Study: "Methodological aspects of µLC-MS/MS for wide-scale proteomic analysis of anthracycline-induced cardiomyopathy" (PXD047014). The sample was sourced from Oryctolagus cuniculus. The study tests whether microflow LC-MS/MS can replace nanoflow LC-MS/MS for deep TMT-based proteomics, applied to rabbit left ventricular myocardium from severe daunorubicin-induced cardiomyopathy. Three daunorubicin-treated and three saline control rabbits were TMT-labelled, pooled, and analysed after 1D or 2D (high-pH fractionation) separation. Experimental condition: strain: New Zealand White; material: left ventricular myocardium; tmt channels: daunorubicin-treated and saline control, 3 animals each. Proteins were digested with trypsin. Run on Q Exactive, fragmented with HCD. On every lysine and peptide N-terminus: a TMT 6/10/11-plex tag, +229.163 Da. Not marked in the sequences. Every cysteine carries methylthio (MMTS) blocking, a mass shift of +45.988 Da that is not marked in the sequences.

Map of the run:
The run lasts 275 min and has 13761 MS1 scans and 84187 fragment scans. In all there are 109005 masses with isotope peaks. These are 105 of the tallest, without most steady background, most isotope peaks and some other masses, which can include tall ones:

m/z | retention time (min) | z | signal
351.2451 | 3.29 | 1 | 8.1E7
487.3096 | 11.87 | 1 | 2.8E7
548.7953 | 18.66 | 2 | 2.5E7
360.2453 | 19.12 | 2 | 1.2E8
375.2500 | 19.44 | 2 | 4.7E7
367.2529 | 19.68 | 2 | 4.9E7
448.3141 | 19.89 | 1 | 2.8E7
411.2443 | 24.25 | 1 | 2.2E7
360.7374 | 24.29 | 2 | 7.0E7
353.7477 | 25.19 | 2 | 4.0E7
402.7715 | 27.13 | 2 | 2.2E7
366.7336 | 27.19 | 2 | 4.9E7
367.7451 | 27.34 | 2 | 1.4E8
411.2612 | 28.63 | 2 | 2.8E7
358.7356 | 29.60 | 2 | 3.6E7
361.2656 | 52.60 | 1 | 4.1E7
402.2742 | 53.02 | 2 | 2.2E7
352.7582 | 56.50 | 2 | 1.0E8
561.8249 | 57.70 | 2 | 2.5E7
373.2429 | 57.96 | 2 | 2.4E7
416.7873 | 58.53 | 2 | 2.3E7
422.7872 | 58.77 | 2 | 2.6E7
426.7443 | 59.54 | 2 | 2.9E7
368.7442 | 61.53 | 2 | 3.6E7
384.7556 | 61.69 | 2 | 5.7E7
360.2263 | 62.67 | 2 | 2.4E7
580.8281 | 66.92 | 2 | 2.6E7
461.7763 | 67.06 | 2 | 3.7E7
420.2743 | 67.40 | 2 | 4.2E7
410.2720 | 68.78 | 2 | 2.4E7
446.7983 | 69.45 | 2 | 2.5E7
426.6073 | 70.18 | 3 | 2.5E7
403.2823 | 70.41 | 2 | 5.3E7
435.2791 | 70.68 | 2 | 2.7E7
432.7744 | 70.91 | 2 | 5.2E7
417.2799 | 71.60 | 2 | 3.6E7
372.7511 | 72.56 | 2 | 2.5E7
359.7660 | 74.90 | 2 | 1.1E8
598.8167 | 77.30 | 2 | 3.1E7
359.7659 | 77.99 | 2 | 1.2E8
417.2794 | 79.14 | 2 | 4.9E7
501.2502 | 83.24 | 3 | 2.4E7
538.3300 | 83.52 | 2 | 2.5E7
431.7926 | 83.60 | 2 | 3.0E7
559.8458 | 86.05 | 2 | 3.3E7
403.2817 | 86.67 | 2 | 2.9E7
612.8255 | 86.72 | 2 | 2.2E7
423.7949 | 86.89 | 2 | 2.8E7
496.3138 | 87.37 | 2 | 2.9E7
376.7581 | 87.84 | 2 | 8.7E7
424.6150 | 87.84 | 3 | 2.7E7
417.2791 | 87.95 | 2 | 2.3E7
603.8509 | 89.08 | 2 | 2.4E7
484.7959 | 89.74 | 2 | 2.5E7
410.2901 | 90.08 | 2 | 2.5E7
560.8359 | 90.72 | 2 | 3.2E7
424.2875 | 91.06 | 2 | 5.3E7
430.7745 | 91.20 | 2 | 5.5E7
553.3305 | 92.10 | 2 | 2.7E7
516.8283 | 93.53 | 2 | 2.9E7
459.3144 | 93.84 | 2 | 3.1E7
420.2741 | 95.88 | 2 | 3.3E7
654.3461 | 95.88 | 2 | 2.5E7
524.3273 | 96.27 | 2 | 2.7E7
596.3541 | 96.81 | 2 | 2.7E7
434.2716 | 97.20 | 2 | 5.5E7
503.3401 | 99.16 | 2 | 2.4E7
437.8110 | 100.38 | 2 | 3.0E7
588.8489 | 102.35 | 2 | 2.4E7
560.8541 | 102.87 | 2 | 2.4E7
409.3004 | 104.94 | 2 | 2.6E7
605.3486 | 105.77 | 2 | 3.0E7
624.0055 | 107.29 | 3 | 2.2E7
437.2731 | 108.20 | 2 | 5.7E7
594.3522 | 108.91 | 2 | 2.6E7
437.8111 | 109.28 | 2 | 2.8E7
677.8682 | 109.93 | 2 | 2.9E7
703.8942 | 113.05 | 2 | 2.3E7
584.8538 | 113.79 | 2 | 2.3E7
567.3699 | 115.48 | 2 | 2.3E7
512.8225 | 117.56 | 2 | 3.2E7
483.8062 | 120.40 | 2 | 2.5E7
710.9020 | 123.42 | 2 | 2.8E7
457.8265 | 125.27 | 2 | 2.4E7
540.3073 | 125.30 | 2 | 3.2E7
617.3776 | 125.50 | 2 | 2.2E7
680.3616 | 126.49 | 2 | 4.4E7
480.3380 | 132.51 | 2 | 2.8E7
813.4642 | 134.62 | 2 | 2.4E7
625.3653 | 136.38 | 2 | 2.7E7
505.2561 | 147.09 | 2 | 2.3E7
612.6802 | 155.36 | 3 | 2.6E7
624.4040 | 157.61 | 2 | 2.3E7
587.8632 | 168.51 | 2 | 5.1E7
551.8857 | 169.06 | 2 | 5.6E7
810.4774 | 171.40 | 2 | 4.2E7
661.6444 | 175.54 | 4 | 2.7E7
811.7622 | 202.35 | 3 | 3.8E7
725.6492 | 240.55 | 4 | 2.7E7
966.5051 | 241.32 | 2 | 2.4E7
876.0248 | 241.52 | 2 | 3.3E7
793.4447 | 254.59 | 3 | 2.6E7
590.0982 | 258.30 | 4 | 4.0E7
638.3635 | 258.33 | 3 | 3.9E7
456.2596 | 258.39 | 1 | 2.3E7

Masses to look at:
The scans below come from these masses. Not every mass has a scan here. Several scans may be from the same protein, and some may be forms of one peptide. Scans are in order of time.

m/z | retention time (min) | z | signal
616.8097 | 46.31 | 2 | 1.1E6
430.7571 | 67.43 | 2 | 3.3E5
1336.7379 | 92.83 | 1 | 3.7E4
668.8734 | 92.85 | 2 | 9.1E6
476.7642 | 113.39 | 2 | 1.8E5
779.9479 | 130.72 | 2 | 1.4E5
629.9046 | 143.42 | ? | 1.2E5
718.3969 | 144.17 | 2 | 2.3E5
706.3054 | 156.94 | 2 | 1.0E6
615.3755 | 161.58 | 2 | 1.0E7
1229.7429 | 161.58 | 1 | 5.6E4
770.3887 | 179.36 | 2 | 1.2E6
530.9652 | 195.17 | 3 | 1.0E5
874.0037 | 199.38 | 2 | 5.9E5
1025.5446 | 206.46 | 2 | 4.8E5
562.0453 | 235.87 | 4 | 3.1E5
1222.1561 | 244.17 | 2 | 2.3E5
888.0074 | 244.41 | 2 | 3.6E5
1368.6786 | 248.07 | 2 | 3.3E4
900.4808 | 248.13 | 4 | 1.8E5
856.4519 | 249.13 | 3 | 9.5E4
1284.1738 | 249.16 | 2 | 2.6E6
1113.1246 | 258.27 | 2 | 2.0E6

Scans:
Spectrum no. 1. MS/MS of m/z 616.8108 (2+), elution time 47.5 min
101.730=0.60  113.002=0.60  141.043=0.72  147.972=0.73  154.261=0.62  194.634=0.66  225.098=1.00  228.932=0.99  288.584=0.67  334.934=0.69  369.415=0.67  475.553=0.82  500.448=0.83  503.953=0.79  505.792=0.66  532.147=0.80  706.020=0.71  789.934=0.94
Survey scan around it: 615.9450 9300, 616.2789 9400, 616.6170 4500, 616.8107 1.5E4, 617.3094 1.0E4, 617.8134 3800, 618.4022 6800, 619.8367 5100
Identified fragments: -
Top candidate: no reliable match

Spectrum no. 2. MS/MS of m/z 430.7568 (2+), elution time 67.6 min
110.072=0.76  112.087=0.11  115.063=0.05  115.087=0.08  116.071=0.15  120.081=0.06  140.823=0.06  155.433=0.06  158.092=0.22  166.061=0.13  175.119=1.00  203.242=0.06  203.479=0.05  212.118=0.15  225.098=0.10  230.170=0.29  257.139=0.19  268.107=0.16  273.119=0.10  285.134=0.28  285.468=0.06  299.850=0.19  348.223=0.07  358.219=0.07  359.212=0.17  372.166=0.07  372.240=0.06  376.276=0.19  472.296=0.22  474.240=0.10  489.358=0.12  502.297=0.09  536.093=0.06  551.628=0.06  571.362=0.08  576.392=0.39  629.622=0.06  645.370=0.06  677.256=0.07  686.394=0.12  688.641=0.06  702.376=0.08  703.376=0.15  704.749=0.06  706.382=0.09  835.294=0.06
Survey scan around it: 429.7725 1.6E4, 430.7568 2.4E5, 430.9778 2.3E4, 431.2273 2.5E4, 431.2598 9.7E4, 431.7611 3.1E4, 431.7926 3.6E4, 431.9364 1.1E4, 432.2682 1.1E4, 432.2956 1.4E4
Identified fragments: -
Top candidate: unassigned

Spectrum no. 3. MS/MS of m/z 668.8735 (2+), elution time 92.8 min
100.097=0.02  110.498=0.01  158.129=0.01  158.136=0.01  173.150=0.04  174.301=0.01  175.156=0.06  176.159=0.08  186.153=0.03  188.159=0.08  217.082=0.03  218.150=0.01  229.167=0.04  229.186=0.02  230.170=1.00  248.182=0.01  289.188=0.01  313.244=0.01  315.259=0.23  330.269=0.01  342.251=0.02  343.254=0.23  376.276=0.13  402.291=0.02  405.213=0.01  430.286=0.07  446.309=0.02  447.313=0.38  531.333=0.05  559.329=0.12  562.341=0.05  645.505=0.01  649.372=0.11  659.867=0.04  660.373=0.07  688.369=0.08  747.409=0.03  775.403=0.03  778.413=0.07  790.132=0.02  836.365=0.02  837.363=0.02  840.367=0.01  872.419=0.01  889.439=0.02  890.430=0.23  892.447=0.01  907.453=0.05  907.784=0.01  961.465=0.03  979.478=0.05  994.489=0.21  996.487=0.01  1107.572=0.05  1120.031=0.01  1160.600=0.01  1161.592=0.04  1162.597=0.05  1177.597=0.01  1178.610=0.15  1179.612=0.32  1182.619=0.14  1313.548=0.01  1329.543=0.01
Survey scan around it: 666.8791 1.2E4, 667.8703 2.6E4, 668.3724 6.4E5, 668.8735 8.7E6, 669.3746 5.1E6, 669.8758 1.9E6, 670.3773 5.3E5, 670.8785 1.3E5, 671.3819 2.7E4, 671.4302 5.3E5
Identified fragments: 217.082 (internal SE) | 230.170 (cleaved tag) | 315.259 (a1) | 343.254 (b1) | 376.276 (y1) | 402.291 (a2) | 430.286 (b2) | 447.313 (y2) | 531.333 (a3) | 559.329 (b3) | 562.341 (y3) | 649.372 (y4) | 659.867 (p-H2O²⁺) | 660.373 (a4) | 688.369 (b4) | 747.409 (a5) | 775.403 (b5) | 778.413 (y5) | 872.419 (b6-H2O) | 889.439 (y6-H2O) | 890.430 (b6) | 907.453 (y6) | 961.465 (b7) | 994.489 (y7)
Top candidate: ISEESDAK 99%

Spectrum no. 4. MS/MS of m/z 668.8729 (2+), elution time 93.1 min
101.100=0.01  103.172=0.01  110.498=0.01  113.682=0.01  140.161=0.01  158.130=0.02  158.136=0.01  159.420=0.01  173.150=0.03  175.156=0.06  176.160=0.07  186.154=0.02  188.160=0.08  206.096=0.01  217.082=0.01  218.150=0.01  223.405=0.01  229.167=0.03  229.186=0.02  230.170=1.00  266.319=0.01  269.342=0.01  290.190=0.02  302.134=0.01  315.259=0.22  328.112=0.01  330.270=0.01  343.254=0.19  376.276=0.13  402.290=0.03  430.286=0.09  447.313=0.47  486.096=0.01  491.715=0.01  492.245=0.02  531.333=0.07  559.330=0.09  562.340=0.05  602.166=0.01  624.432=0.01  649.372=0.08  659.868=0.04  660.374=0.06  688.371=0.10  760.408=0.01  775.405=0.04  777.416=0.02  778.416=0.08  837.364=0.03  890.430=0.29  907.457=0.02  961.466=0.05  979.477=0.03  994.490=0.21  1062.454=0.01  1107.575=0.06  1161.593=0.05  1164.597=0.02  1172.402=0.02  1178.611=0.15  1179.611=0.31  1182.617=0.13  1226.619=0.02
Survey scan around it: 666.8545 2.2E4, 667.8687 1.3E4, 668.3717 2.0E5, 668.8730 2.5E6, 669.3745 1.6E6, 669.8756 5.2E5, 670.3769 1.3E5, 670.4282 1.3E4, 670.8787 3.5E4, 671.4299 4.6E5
Same precursor as scan 3 and at about the same time. Recurring here: that scan's b7, y1, y2, y3, y4, y5, y6 and y7.
Identified fragments: 217.082 (internal SE) | 230.170 (cleaved tag) | 315.259 (a1) | 343.254 (b1) | 376.276 (y1) | 402.290 (a2) | 430.286 (b2) | 447.313 (y2) | 531.333 (a3) | 559.330 (b3) | 562.340 (y3) | 649.372 (y4) | 659.868 (p-H2O²⁺) | 660.374 (a4) | 688.371 (b4) | 760.408 (y5-H2O) | 775.405 (b5) | 778.416 (y5) | 890.430 (b6) | 907.457 (y6) | 961.466 (b7) | 994.490 (y7)
Top candidate: ISEESDAK 99%

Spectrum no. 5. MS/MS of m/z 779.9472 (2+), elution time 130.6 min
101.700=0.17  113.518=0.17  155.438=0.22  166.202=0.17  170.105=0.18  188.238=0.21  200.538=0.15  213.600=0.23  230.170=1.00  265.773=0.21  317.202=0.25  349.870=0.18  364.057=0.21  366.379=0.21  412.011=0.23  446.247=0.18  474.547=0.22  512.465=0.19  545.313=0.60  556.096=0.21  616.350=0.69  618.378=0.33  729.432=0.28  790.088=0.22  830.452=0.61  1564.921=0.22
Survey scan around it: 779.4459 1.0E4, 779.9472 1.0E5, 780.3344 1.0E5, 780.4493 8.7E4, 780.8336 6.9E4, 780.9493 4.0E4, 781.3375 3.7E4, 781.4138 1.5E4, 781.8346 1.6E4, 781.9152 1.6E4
Identified fragments: 230.170 (cleaved tag) | 317.202 (b1) | 545.313 (b3) | 616.350 (b4) | 618.378 (y3) | 729.432 (b5) | 830.452 (y5)
Top candidate: SIDAIPDNQK 99%

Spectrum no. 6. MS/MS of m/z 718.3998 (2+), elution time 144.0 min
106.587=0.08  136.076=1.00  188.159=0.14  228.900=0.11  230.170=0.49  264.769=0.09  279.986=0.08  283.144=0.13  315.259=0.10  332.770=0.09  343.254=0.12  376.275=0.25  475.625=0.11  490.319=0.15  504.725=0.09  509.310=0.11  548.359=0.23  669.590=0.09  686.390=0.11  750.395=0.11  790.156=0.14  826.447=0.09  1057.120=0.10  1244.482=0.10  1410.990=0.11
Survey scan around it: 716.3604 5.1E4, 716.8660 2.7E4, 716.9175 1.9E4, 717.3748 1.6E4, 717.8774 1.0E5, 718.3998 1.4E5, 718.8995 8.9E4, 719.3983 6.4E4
Identified fragments: 230.170 (cleaved tag) | 315.259 (a1) | 343.254 (b1) | 376.275 (y1) | 490.319 (y2) | 686.390 (b4) | 750.395 (y4)
Top candidate: LVEDMENK 80%

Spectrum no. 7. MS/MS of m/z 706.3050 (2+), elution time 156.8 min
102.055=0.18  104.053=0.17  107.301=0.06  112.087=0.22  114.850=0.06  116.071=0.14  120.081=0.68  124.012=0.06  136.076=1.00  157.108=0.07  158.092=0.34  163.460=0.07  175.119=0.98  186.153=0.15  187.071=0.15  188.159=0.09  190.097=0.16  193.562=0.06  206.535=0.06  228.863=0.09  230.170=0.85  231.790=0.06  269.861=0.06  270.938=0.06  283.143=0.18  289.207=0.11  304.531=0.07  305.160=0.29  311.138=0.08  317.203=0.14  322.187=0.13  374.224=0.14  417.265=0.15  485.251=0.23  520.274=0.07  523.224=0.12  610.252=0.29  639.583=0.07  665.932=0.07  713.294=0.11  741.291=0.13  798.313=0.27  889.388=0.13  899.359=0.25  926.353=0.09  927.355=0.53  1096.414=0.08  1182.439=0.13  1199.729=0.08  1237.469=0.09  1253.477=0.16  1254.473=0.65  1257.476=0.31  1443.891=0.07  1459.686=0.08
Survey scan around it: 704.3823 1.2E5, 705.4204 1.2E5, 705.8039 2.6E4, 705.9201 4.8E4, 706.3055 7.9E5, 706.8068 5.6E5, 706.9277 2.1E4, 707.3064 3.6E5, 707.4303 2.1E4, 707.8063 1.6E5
Identified fragments: 102.055 (E immonium) | 104.053 (M immonium) | 112.087 (R-NH3 immonium) | 120.081 (F immonium) | 136.076 (Y immonium) | 157.108 (y1-H2O) | 158.092 (y1-NH3) | 175.119 (y1) | 187.071 (internal GE) | 230.170 (cleaved tag) | 283.143 (internal YF-CO) | 289.207 (a1) | 305.160 (y2-NH3) | 311.138 (internal YF) | 317.203 (b1) | 322.187 (y2) | 374.224 (b2) | 485.251 (y3) | 523.224 (b3) | 610.252 (b4) | 713.294 (a5) | 741.291 (b5) | 798.313 (b6) | 889.388 (y7) | 899.359 (a7) | 927.355 (b7)
Top candidate: SGCSMGEYFR 99%

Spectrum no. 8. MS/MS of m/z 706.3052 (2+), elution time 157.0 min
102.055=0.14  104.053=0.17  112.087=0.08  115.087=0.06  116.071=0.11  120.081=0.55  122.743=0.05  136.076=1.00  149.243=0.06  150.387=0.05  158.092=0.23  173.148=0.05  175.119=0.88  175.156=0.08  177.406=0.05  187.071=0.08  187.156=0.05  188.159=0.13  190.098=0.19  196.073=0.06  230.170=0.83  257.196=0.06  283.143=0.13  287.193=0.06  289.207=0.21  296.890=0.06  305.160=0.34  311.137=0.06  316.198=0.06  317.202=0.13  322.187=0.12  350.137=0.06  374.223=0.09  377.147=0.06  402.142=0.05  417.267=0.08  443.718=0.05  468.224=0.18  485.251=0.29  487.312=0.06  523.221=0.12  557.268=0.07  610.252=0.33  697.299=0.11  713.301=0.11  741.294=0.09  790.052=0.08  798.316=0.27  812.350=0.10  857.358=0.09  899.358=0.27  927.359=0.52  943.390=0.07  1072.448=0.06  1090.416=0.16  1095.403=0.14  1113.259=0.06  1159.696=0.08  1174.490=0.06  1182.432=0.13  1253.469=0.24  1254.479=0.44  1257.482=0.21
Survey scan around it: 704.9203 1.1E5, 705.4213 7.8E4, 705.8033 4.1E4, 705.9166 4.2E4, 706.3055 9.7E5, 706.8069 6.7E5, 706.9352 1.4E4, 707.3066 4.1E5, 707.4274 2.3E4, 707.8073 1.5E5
The same precursor as scan 7 and at about the same time. Shared peaks include that scan's b3, b4, b5, b6, b7, y1, y2 and y3.
Identified fragments: 102.055 (E immonium) | 104.053 (M immonium) | 112.087 (R-NH3 immonium) | 120.081 (F immonium) | 136.076 (Y immonium) | 158.092 (y1-NH3) | 175.119 (y1) | 187.071 (internal GE) | 230.170 (cleaved tag) | 283.143 (internal YF-CO) | 289.207 (a1) | 305.160 (y2-NH3) | 311.137 (internal YF) | 317.202 (b1) | 322.187 (y2) | 350.137 (internal GEY) | 374.223 (b2) | 468.224 (y3-NH3) | 485.251 (y3) | 523.221 (b3) | 610.252 (b4) | 697.299 (p-H2O²⁺) | 713.301 (a5) | 741.294 (b5) | 798.316 (b6) | 899.358 (a7) | 927.359 (b7) | 1090.416 (b8) | 1095.403 (y9)
Top candidate: SGCSMGEYFR 99%

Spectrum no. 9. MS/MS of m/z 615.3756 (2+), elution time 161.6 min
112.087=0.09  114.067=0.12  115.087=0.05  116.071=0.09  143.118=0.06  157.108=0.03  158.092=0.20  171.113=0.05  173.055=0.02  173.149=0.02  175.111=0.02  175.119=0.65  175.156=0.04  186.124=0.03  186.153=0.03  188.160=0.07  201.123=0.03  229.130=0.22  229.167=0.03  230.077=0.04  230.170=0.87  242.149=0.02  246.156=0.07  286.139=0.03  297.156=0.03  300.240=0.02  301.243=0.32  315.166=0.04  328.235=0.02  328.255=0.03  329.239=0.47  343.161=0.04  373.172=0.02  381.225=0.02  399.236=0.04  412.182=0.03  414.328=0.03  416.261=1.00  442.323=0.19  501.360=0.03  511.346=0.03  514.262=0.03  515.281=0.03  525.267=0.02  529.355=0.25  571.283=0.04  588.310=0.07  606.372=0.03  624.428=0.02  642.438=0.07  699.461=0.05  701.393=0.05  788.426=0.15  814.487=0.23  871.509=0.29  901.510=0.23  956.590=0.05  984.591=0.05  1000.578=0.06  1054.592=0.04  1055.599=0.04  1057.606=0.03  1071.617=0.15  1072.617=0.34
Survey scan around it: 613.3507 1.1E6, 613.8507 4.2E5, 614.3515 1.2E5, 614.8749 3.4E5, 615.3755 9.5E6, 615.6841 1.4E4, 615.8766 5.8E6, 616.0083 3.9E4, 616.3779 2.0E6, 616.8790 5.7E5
Identified fragments: 112.087 (R-NH3 immonium) | 143.118 (internal IG-CO) | 157.108 (y1-H2O) | 158.092 (y1-NH3) | 171.113 (internal IG) | 173.055 (internal GD) | 175.119 (y1) | 201.123 (internal LS) | 229.130 (y2-NH3) | 230.077 (internal GDG) | 230.170 (cleaved tag) | 242.149 (internal GIA) | 246.156 (y2) | 286.139 (internal IGD) | 301.243 (a1) | 329.239 (b1) | 343.161 (internal IGDG) | 373.172 (internal SIGD) | 399.236 (y4-NH3) | 414.328 (a2) | 416.261 (y4) | 442.323 (b2) | 501.360 (a3) | 511.346 (b3-H2O) | 514.262 (y5-NH3) | 529.355 (b3) | 571.283 (y6-NH3) | 588.310 (y6) | 606.372 (p-H2O²⁺) | 624.428 (b4-H2O) | 642.438 (b4) | 699.461 (b5) | 701.393 (y7) | 788.426 (y8) | 814.487 (b6) | 871.509 (b7) | 901.510 (y9) | 984.591 (b8)
Top candidate: VLSIGDGIAR 99%

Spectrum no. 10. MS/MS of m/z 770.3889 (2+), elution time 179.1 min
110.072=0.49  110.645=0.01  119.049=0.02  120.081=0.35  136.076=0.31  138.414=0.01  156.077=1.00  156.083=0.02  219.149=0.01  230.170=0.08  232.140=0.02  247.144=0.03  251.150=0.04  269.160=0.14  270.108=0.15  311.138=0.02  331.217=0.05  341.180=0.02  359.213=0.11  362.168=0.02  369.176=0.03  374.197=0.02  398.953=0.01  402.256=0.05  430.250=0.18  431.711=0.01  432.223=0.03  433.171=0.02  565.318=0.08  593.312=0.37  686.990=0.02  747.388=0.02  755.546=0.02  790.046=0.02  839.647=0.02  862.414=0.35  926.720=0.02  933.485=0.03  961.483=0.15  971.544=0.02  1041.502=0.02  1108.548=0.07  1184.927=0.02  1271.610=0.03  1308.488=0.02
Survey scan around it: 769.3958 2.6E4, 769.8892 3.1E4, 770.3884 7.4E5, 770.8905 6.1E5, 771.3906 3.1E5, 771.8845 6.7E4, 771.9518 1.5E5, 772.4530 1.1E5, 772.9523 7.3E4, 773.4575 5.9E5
Identified fragments: 110.072 (H immonium) | 120.081 (F immonium) | 136.076 (Y immonium) | 156.077 (y1) | 219.149 (internal VF-CO) | 230.170 (cleaved tag) | 247.144 (internal VF) | 251.150 (y2-H2O) | 269.160 (y2) | 270.108 (internal PGD) | 311.138 (internal FY) | 331.217 (a1) | 359.213 (b1) | 362.168 (internal DVF) | 369.176 (internal PGDV) | 402.256 (a2) | 430.250 (b2) | 432.223 (y3) | 433.171 (internal YPGD) | 565.318 (a3) | 593.312 (b3) | 747.388 (b5) | 862.414 (b6) | 933.485 (a7) | 961.483 (b7) | 1108.548 (b8) | 1271.610 (b9)
Top candidate: EAYPGDVFYLH 99%

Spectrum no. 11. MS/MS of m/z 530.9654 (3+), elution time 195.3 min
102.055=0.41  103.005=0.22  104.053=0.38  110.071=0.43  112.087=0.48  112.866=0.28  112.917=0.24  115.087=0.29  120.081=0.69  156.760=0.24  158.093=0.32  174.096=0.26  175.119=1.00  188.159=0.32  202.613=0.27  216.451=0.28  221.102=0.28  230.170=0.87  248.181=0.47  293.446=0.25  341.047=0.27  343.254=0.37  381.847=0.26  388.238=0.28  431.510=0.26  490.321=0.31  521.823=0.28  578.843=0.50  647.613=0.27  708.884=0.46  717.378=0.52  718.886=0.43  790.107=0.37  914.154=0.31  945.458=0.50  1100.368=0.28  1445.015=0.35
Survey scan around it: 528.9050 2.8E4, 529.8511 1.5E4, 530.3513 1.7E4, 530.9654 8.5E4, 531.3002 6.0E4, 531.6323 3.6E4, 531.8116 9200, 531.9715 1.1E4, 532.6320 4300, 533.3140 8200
Identified fragments: 102.055 (E immonium) | 104.053 (M immonium) | 112.087 (R-NH3 immonium) | 120.081 (F immonium) | 158.093 (y1-NH3) | 175.119 (y1) | 230.170 (cleaved tag) | 343.254 (b1) | 490.321 (b2) | 521.823 (b6²⁺) | 578.843 (b7²⁺) | 708.884 (b9²⁺) | 945.458 (y7)
Top candidate: LFRPWLNMER 99%

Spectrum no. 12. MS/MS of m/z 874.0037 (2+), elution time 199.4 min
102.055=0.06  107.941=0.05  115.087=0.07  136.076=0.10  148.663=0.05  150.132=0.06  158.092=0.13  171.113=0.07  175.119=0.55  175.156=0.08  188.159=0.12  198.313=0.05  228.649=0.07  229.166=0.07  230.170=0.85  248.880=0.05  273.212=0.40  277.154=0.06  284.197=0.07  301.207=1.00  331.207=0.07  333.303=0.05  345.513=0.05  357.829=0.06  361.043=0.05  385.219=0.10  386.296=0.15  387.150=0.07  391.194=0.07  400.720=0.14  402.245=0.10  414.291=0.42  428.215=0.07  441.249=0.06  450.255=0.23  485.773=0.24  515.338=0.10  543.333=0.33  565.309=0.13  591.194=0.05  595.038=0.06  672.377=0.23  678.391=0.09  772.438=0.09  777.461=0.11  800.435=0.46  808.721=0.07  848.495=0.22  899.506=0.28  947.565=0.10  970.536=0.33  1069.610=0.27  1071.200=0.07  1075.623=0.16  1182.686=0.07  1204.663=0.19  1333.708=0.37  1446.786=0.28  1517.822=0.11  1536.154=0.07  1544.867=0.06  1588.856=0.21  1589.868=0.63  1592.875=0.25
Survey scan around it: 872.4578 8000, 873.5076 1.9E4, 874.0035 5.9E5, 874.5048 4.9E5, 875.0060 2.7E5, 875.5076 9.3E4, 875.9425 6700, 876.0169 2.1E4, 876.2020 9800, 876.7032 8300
Identified fragments: 102.055 (E immonium) | 136.076 (Y immonium) | 158.092 (y1-NH3) | 171.113 (internal VA) | 175.119 (y1) | 230.170 (cleaved tag) | 273.212 (a1) | 277.154 (internal IY) | 284.197 (internal AVI) | 301.207 (b1) | 331.207 (y3) | 385.219 (y4-NH3) | 386.296 (a2) | 387.150 (internal EEQ) | 391.194 (internal YAGV) | 402.245 (y4) | 414.291 (b2) | 428.215 (internal EQVA) | 515.338 (a3) | 543.333 (b3) | 565.309 (y5) | 672.377 (b4) | 678.391 (y6) | 772.438 (a5) | 777.461 (y7) | 800.435 (b5) | 848.495 (y8) | 899.506 (b6) | 947.565 (y9) | 970.536 (b7) | 1069.610 (b8) | 1075.623 (y10) | 1182.686 (b9) | 1204.663 (y11) | 1333.708 (y12) | 1446.786 (y13)
Top candidate: AIEEQVAVIYAGVR 99%

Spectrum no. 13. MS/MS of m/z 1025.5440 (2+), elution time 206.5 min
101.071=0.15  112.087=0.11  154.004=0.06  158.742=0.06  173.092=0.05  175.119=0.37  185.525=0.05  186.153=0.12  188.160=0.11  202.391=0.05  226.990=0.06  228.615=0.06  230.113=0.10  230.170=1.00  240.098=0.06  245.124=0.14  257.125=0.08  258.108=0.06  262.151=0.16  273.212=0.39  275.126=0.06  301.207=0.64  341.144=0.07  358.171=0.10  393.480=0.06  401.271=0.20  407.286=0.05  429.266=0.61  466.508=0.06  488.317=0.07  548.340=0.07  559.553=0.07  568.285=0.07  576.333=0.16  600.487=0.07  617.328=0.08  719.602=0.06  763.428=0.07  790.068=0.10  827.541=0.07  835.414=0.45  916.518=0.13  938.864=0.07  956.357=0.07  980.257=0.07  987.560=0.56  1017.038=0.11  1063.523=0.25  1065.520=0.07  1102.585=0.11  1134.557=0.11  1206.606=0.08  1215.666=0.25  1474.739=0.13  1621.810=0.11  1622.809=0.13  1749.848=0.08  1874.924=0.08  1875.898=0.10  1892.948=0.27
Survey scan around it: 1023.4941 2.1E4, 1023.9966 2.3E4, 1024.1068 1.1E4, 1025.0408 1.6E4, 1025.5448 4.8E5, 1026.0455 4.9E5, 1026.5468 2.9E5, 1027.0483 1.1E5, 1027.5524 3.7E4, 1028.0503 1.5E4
Identified fragments: 101.071 (Q immonium) | 112.087 (R-NH3 immonium) | 173.092 (internal AT) | 175.119 (y1) | 230.113 (internal TQ) | 230.170 (cleaved tag) | 245.124 (y2-NH3) | 257.125 (internal QQ) | 258.108 (internal DAA) | 262.151 (y2) | 273.212 (a1) | 301.207 (b1) | 358.171 (internal TQQ) | 401.271 (a2) | 429.266 (b2) | 488.317 (y4) | 548.340 (a3) | 576.333 (b3) | 835.414 (b6) | 916.518 (y8) | 987.560 (y9) | 1063.523 (b8) | 1102.585 (y10) | 1134.557 (b9) | 1215.666 (y11) | 1474.739 (y14) | 1621.810 (y15) | 1622.809 (y15 13C)
Top candidate: AQFGSDLDAATQQLLSR 99%

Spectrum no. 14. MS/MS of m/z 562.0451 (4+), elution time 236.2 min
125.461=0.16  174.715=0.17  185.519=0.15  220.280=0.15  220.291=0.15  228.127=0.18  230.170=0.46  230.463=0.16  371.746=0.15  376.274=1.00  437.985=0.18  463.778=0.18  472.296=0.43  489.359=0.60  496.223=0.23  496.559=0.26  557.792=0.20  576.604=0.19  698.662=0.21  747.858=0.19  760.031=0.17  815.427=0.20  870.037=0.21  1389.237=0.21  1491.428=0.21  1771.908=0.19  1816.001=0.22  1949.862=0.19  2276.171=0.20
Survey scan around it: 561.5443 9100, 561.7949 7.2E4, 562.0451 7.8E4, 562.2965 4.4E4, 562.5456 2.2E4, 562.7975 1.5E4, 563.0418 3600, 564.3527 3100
Identified fragments: -
Top candidate: unassigned

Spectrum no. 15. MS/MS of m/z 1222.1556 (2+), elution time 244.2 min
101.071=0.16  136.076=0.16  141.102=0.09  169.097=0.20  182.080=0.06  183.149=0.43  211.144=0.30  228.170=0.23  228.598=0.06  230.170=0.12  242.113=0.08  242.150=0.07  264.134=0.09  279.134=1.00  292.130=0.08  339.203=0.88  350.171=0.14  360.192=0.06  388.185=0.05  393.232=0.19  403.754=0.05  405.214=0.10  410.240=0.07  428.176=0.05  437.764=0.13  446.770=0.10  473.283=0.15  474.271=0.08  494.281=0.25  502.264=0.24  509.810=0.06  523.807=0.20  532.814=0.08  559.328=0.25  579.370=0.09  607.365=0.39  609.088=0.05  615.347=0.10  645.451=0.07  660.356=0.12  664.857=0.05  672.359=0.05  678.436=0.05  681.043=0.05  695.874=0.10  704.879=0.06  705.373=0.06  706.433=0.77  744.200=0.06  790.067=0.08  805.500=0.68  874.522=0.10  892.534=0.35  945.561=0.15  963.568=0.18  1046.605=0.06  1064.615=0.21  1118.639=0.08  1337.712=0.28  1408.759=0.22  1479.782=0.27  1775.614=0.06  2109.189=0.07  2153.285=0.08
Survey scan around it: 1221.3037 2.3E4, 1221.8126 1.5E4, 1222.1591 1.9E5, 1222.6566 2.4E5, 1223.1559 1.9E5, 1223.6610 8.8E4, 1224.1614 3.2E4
Identified fragments: 101.071 (Q immonium) | 136.076 (Y immonium) | 141.102 (internal AP-CO) | 169.097 (internal AP) | 182.080 (y1) | 183.149 (internal PL-CO) | 211.144 (internal PL) | 230.170 (cleaved tag) | 242.150 (internal LQ) | 264.134 (internal QY-CO) | 279.134 (y2) | 292.130 (internal QY) | 339.203 (internal PLQ) | 350.171 (y3) | 393.232 (b1) | 405.214 (internal LQY) | 410.240 (internal APLQ) | 494.281 (b2) | 502.264 (internal PLQY) | 579.370 (a3) | 607.365 (b3) | 615.347 (internal PLQYL) | 678.436 (a4) | 706.433 (b4) | 805.500 (b5) | 874.522 (b6-H2O) | 892.534 (b6) | 945.561 (b7-H2O) | 963.568 (b7) | 1046.605 (b8-H2O) | 1064.615 (b8) | 1337.712 (b11) | 1408.759 (b12) | 1479.782 (b13)
Top candidate: YTIVVSATASDAAPLQYLAPY 99%

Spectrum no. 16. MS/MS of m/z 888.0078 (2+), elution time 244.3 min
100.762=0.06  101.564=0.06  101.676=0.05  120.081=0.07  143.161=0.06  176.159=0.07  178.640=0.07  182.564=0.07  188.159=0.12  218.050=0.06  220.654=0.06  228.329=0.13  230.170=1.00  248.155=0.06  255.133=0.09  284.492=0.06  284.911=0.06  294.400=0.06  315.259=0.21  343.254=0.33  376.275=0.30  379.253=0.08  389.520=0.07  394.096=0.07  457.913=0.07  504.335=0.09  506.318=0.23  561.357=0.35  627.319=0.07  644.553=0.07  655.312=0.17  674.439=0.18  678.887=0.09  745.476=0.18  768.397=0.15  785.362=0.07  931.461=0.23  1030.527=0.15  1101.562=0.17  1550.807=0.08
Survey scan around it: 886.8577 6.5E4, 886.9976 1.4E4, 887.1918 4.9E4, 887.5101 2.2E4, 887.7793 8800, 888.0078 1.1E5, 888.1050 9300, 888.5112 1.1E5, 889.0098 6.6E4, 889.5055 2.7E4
Identified fragments: 230.170 (cleaved tag) | 315.259 (a1) | 343.254 (b1) | 376.275 (y1) | 504.335 (y2) | 506.318 (b2) | 561.357 (y3) | 627.319 (a3) | 655.312 (b3) | 674.439 (y4) | 745.476 (y5) | 768.397 (b4) | 931.461 (b5) | 1030.527 (b6) | 1101.562 (b7)
Top candidate: LYCIYVAIGQK 99%

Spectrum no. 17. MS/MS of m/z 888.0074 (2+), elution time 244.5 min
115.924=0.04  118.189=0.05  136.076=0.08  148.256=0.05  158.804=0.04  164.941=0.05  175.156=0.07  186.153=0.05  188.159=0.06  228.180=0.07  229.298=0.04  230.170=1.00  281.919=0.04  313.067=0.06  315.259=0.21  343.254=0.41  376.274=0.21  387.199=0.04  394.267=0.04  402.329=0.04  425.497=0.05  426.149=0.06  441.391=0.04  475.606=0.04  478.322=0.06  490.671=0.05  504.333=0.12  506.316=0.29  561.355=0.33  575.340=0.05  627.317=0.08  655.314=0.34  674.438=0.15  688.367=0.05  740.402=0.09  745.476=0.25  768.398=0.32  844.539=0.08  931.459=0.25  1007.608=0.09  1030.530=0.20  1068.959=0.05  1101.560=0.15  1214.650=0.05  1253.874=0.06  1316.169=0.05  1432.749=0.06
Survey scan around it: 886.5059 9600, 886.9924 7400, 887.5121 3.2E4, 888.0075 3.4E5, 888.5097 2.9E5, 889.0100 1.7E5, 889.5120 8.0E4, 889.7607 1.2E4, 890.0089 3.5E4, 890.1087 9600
The same precursor as scan 16 and at about the same time. Shared peaks include that scan's b5, b6, b7, y1, y2, y3, y4 and y5.
Identified fragments: 136.076 (Y immonium) | 230.170 (cleaved tag) | 313.067 (internal YC) | 315.259 (a1) | 343.254 (b1) | 376.274 (y1) | 426.149 (internal YCI) | 478.322 (a2) | 504.333 (y2) | 506.316 (b2) | 561.355 (y3) | 627.317 (a3) | 655.314 (b3) | 674.438 (y4) | 740.402 (a4) | 745.476 (y5) | 768.398 (b4) | 844.539 (y6) | 931.459 (b5) | 1007.608 (y7) | 1030.530 (b6) | 1101.560 (b7) | 1214.650 (b8) | 1432.749 (y10)
Top candidate: LYCIYVAIGQK 99%

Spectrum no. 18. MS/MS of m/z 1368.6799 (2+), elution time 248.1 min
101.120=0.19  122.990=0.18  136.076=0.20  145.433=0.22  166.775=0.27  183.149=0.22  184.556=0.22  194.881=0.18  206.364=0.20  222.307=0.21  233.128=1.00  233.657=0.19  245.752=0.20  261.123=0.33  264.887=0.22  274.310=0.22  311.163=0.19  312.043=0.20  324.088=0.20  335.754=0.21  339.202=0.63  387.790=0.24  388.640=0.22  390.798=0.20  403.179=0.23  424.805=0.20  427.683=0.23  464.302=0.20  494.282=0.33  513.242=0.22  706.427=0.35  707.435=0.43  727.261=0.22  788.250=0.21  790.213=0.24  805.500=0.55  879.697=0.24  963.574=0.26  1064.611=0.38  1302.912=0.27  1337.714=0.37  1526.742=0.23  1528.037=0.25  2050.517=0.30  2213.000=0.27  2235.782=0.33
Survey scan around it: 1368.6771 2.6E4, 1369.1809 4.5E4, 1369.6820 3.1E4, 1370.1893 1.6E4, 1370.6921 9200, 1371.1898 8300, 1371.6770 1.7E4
Compared with scan 15, this peptide measures about 293.05 Da heavier. Recurring here: that scan's b2, b4, b5, b7, b8 and b11.
Identified fragments: 136.076 (Y immonium) | 494.282 (b2) | 706.427 (b4) | 805.500 (b5) | 963.574 (b7) | 1064.611 (b8) | 1337.714 (b11)
Top candidate: YTIVVSATASDAAPLQYLAPYSGC 65%

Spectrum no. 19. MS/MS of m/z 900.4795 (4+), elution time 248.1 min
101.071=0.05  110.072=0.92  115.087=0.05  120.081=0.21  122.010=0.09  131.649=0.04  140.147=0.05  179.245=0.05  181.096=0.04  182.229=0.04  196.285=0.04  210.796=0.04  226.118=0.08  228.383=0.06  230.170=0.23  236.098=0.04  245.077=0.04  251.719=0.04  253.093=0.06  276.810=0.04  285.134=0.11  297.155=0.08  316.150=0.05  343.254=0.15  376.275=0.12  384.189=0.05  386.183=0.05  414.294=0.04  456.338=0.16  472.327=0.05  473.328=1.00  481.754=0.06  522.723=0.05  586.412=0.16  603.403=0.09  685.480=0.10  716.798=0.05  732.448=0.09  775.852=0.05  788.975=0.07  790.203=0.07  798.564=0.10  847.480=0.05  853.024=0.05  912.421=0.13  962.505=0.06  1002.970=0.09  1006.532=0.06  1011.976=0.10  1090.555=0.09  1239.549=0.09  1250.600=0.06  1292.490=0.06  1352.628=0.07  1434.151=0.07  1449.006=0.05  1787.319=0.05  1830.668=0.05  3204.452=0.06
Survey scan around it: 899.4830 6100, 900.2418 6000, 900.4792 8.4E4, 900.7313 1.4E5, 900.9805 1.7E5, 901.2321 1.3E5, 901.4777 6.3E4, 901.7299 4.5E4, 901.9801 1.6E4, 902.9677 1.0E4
Identified fragments: 101.071 (Q immonium) | 110.072 (H immonium) | 120.081 (F immonium) | 226.118 (internal PQ) | 230.170 (cleaved tag) | 245.077 (internal ED) | 253.093 (internal HD) | 285.134 (internal FH) | 297.155 (internal PQA) | 316.150 (internal DIS) | 343.254 (b1) | 376.275 (y1) | 384.189 (internal SPQA) | 386.183 (internal THF) | 456.338 (b2) | 473.328 (y2) | 586.412 (y3) | 603.403 (b3) | 685.480 (y4) | 732.448 (b4) | 788.975 (y12²⁺) | 798.564 (y5) | 847.480 (b5) | 962.505 (b6) | 1002.970 (b15-H2O²⁺) | 1011.976 (b15²⁺) | 1090.555 (b7) | 1239.549 (b8) | 1250.600 (b20-NH3²⁺) | 1352.628 (b9)
Top candidate: IIFEDDQCLAFHDISPQAPTHFLVIPK 99%

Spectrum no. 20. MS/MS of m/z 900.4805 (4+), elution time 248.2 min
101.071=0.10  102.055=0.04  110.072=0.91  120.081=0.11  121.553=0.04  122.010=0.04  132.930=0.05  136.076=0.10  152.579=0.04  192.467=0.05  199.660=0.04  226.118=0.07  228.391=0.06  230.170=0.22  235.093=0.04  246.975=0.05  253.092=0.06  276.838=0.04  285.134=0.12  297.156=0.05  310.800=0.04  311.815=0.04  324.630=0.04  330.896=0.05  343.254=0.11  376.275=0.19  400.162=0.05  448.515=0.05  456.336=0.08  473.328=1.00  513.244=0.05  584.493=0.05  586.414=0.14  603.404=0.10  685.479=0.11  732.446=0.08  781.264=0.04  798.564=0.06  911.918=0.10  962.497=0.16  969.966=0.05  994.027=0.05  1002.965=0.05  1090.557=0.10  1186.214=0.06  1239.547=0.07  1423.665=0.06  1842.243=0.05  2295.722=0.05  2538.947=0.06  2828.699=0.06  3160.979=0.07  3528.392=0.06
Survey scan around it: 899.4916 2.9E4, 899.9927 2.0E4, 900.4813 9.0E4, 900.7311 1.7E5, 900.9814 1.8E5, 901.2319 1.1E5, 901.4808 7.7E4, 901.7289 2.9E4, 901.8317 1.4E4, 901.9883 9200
Same precursor as scan 19 and at about the same time. Recurring here: scan 19's b6, b7, b8, y1, y2, y3, y4 and y5.
Identified fragments: 101.071 (Q immonium) | 102.055 (E immonium) | 110.072 (H immonium) | 120.081 (F immonium) | 226.118 (internal PQ) | 230.170 (cleaved tag) | 253.092 (internal HD) | 285.134 (internal FH) | 297.156 (internal PQA) | 343.254 (b1) | 376.275 (y1) | 400.162 (internal FHD) | 456.336 (b2) | 473.328 (y2) | 513.244 (internal FHDI) | 586.414 (y3) | 603.404 (b3) | 685.479 (y4) | 732.446 (b4) | 798.564 (y5) | 911.918 (b13²⁺) | 962.497 (b6) | 1002.965 (b15-H2O²⁺) | 1090.557 (b7) | 1239.547 (b8) | 1423.665 (b10)
Top candidate: IIFEDDQCLAFHDISPQAPTHFLVIPK 99%

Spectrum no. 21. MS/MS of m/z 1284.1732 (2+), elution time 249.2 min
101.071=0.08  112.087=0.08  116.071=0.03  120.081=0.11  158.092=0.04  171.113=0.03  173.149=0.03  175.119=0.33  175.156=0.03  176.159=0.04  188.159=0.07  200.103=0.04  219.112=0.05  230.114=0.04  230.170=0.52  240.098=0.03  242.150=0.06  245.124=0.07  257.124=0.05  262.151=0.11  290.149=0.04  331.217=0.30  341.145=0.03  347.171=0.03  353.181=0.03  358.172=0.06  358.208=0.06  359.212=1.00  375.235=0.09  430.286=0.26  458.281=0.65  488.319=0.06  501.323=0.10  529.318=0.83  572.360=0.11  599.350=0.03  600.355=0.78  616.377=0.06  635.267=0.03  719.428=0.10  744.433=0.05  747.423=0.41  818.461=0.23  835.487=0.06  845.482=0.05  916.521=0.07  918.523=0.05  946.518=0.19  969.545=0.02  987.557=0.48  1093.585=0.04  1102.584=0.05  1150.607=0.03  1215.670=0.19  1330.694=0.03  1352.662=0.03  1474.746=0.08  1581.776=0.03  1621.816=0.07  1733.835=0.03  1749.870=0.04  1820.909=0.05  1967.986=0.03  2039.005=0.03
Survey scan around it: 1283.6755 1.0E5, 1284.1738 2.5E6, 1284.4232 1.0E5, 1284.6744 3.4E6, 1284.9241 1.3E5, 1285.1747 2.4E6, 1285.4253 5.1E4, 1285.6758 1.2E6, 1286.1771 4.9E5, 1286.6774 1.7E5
Relative to scan 13, the neutral mass is about 517.26 Da heavier. Shared peaks include that scan's y2, y4, y8, y9, y10, y11, y14 and y15. Moved by the same mass: scan 13's b1 to 818.461 (b6 here), b2 to 946.518 (b7 here), b3 to 1093.585 (b8 here), b6 to 1352.662 (b11 here).
Identified fragments: 101.071 (Q immonium) | 112.087 (R-NH3 immonium) | 120.081 (F immonium) | 158.092 (y1-NH3) | 171.113 (internal VA) | 175.119 (y1) | 200.103 (internal AQ) | 219.112 (internal AF) | 230.114 (internal TQ) | 230.170 (cleaved tag) | 242.150 (internal QL) | 245.124 (y2-NH3) | 257.124 (internal QQ) | 262.151 (y2) | 290.149 (internal AAF) | 331.217 (a1) | 347.171 (internal FAQ) | 358.172 (internal TQQ) | 358.208 (y3-NH3) | 359.212 (b1) | 375.235 (y3) | 430.286 (a2) | 458.281 (b2) | 488.319 (y4) | 501.323 (a3) | 529.318 (b3) | 572.360 (a4) | 599.350 (y5-NH3) | 600.355 (b4) | 616.377 (y5) | 719.428 (a5) | 744.433 (y6) | 747.423 (b5) | 818.461 (b6) | 845.482 (y7) | 916.521 (y8) | 918.523 (a7) | 946.518 (b7) | 969.545 (y9-H2O) | 987.557 (y9) | 1093.585 (b8) | 1102.584 (y10) | 1150.607 (b9) | 1215.670 (y11) | 1330.694 (y12) | 1352.662 (b11) | 1474.746 (y14) | 1621.816 (y15) | 1749.870 (y16) | 1820.909 (y17) | 1967.986 (y18) | 2039.005 (y19)
Top candidate: EVAAFAQFGSDLDAATQQLLSR 99%

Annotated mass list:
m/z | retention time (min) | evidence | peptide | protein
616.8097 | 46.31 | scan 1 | unknown | -
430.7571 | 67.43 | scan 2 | unknown | -
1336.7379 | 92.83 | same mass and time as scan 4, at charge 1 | ISEESDAK | ATP5F1A
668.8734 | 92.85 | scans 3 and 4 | ISEESDAK | ATP5F1A
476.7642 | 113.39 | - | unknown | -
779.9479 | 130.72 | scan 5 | SIDAIPDNQK | CAPZB
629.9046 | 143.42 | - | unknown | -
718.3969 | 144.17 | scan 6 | LVEDMENK (uncertain) | CAPZB, if the peptide is right
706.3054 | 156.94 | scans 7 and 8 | SGCSMGEYFR | ATP5F1A
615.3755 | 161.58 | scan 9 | VLSIGDGIAR | ATP5F1A
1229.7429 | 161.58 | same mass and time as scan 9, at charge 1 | VLSIGDGIAR | ATP5F1A
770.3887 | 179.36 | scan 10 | EAYPGDVFYLH | ATP5F1A
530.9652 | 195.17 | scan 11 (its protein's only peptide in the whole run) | LFRPWLNMER | BCAT2 (rests on one peptide)
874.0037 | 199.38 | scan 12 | AIEEQVAVIYAGVR | ATP5F1A
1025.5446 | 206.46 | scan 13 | AQFGSDLDAATQQLLSR | ATP5F1A
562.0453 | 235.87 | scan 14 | unknown | -
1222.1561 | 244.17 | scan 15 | YTIVVSATASDAAPLQYLAPY | ATP5F1A
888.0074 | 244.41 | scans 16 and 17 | LYCIYVAIGQK | ATP5F1A
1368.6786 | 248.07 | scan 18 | YTIVVSATASDAAPLQYLAPYSGC (uncertain) | ATP5F1A, if the peptide is right
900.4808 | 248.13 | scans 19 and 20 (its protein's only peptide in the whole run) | IIFEDDQCLAFHDISPQAPTHFLVIPK | HINT1 (rests on one peptide)
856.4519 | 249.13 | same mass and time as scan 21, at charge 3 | EVAAFAQFGSDLDAATQQLLSR | ATP5F1A
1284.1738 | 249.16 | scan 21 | EVAAFAQFGSDLDAATQQLLSR | ATP5F1A
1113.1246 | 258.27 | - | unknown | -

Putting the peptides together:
- Scans 3, 4, 7, 8, 9, 10, 12, 13, 15, 16, 17 and 21: 9 peptides of ATP synthase subunit alpha (ATP5F1A, G1SKT4). These scans cover residues 74-83, 242-252, 271-301, 335-345, 442-463, 480-493 and 532-539 of its 553 residues. Scan 18 may belong here too.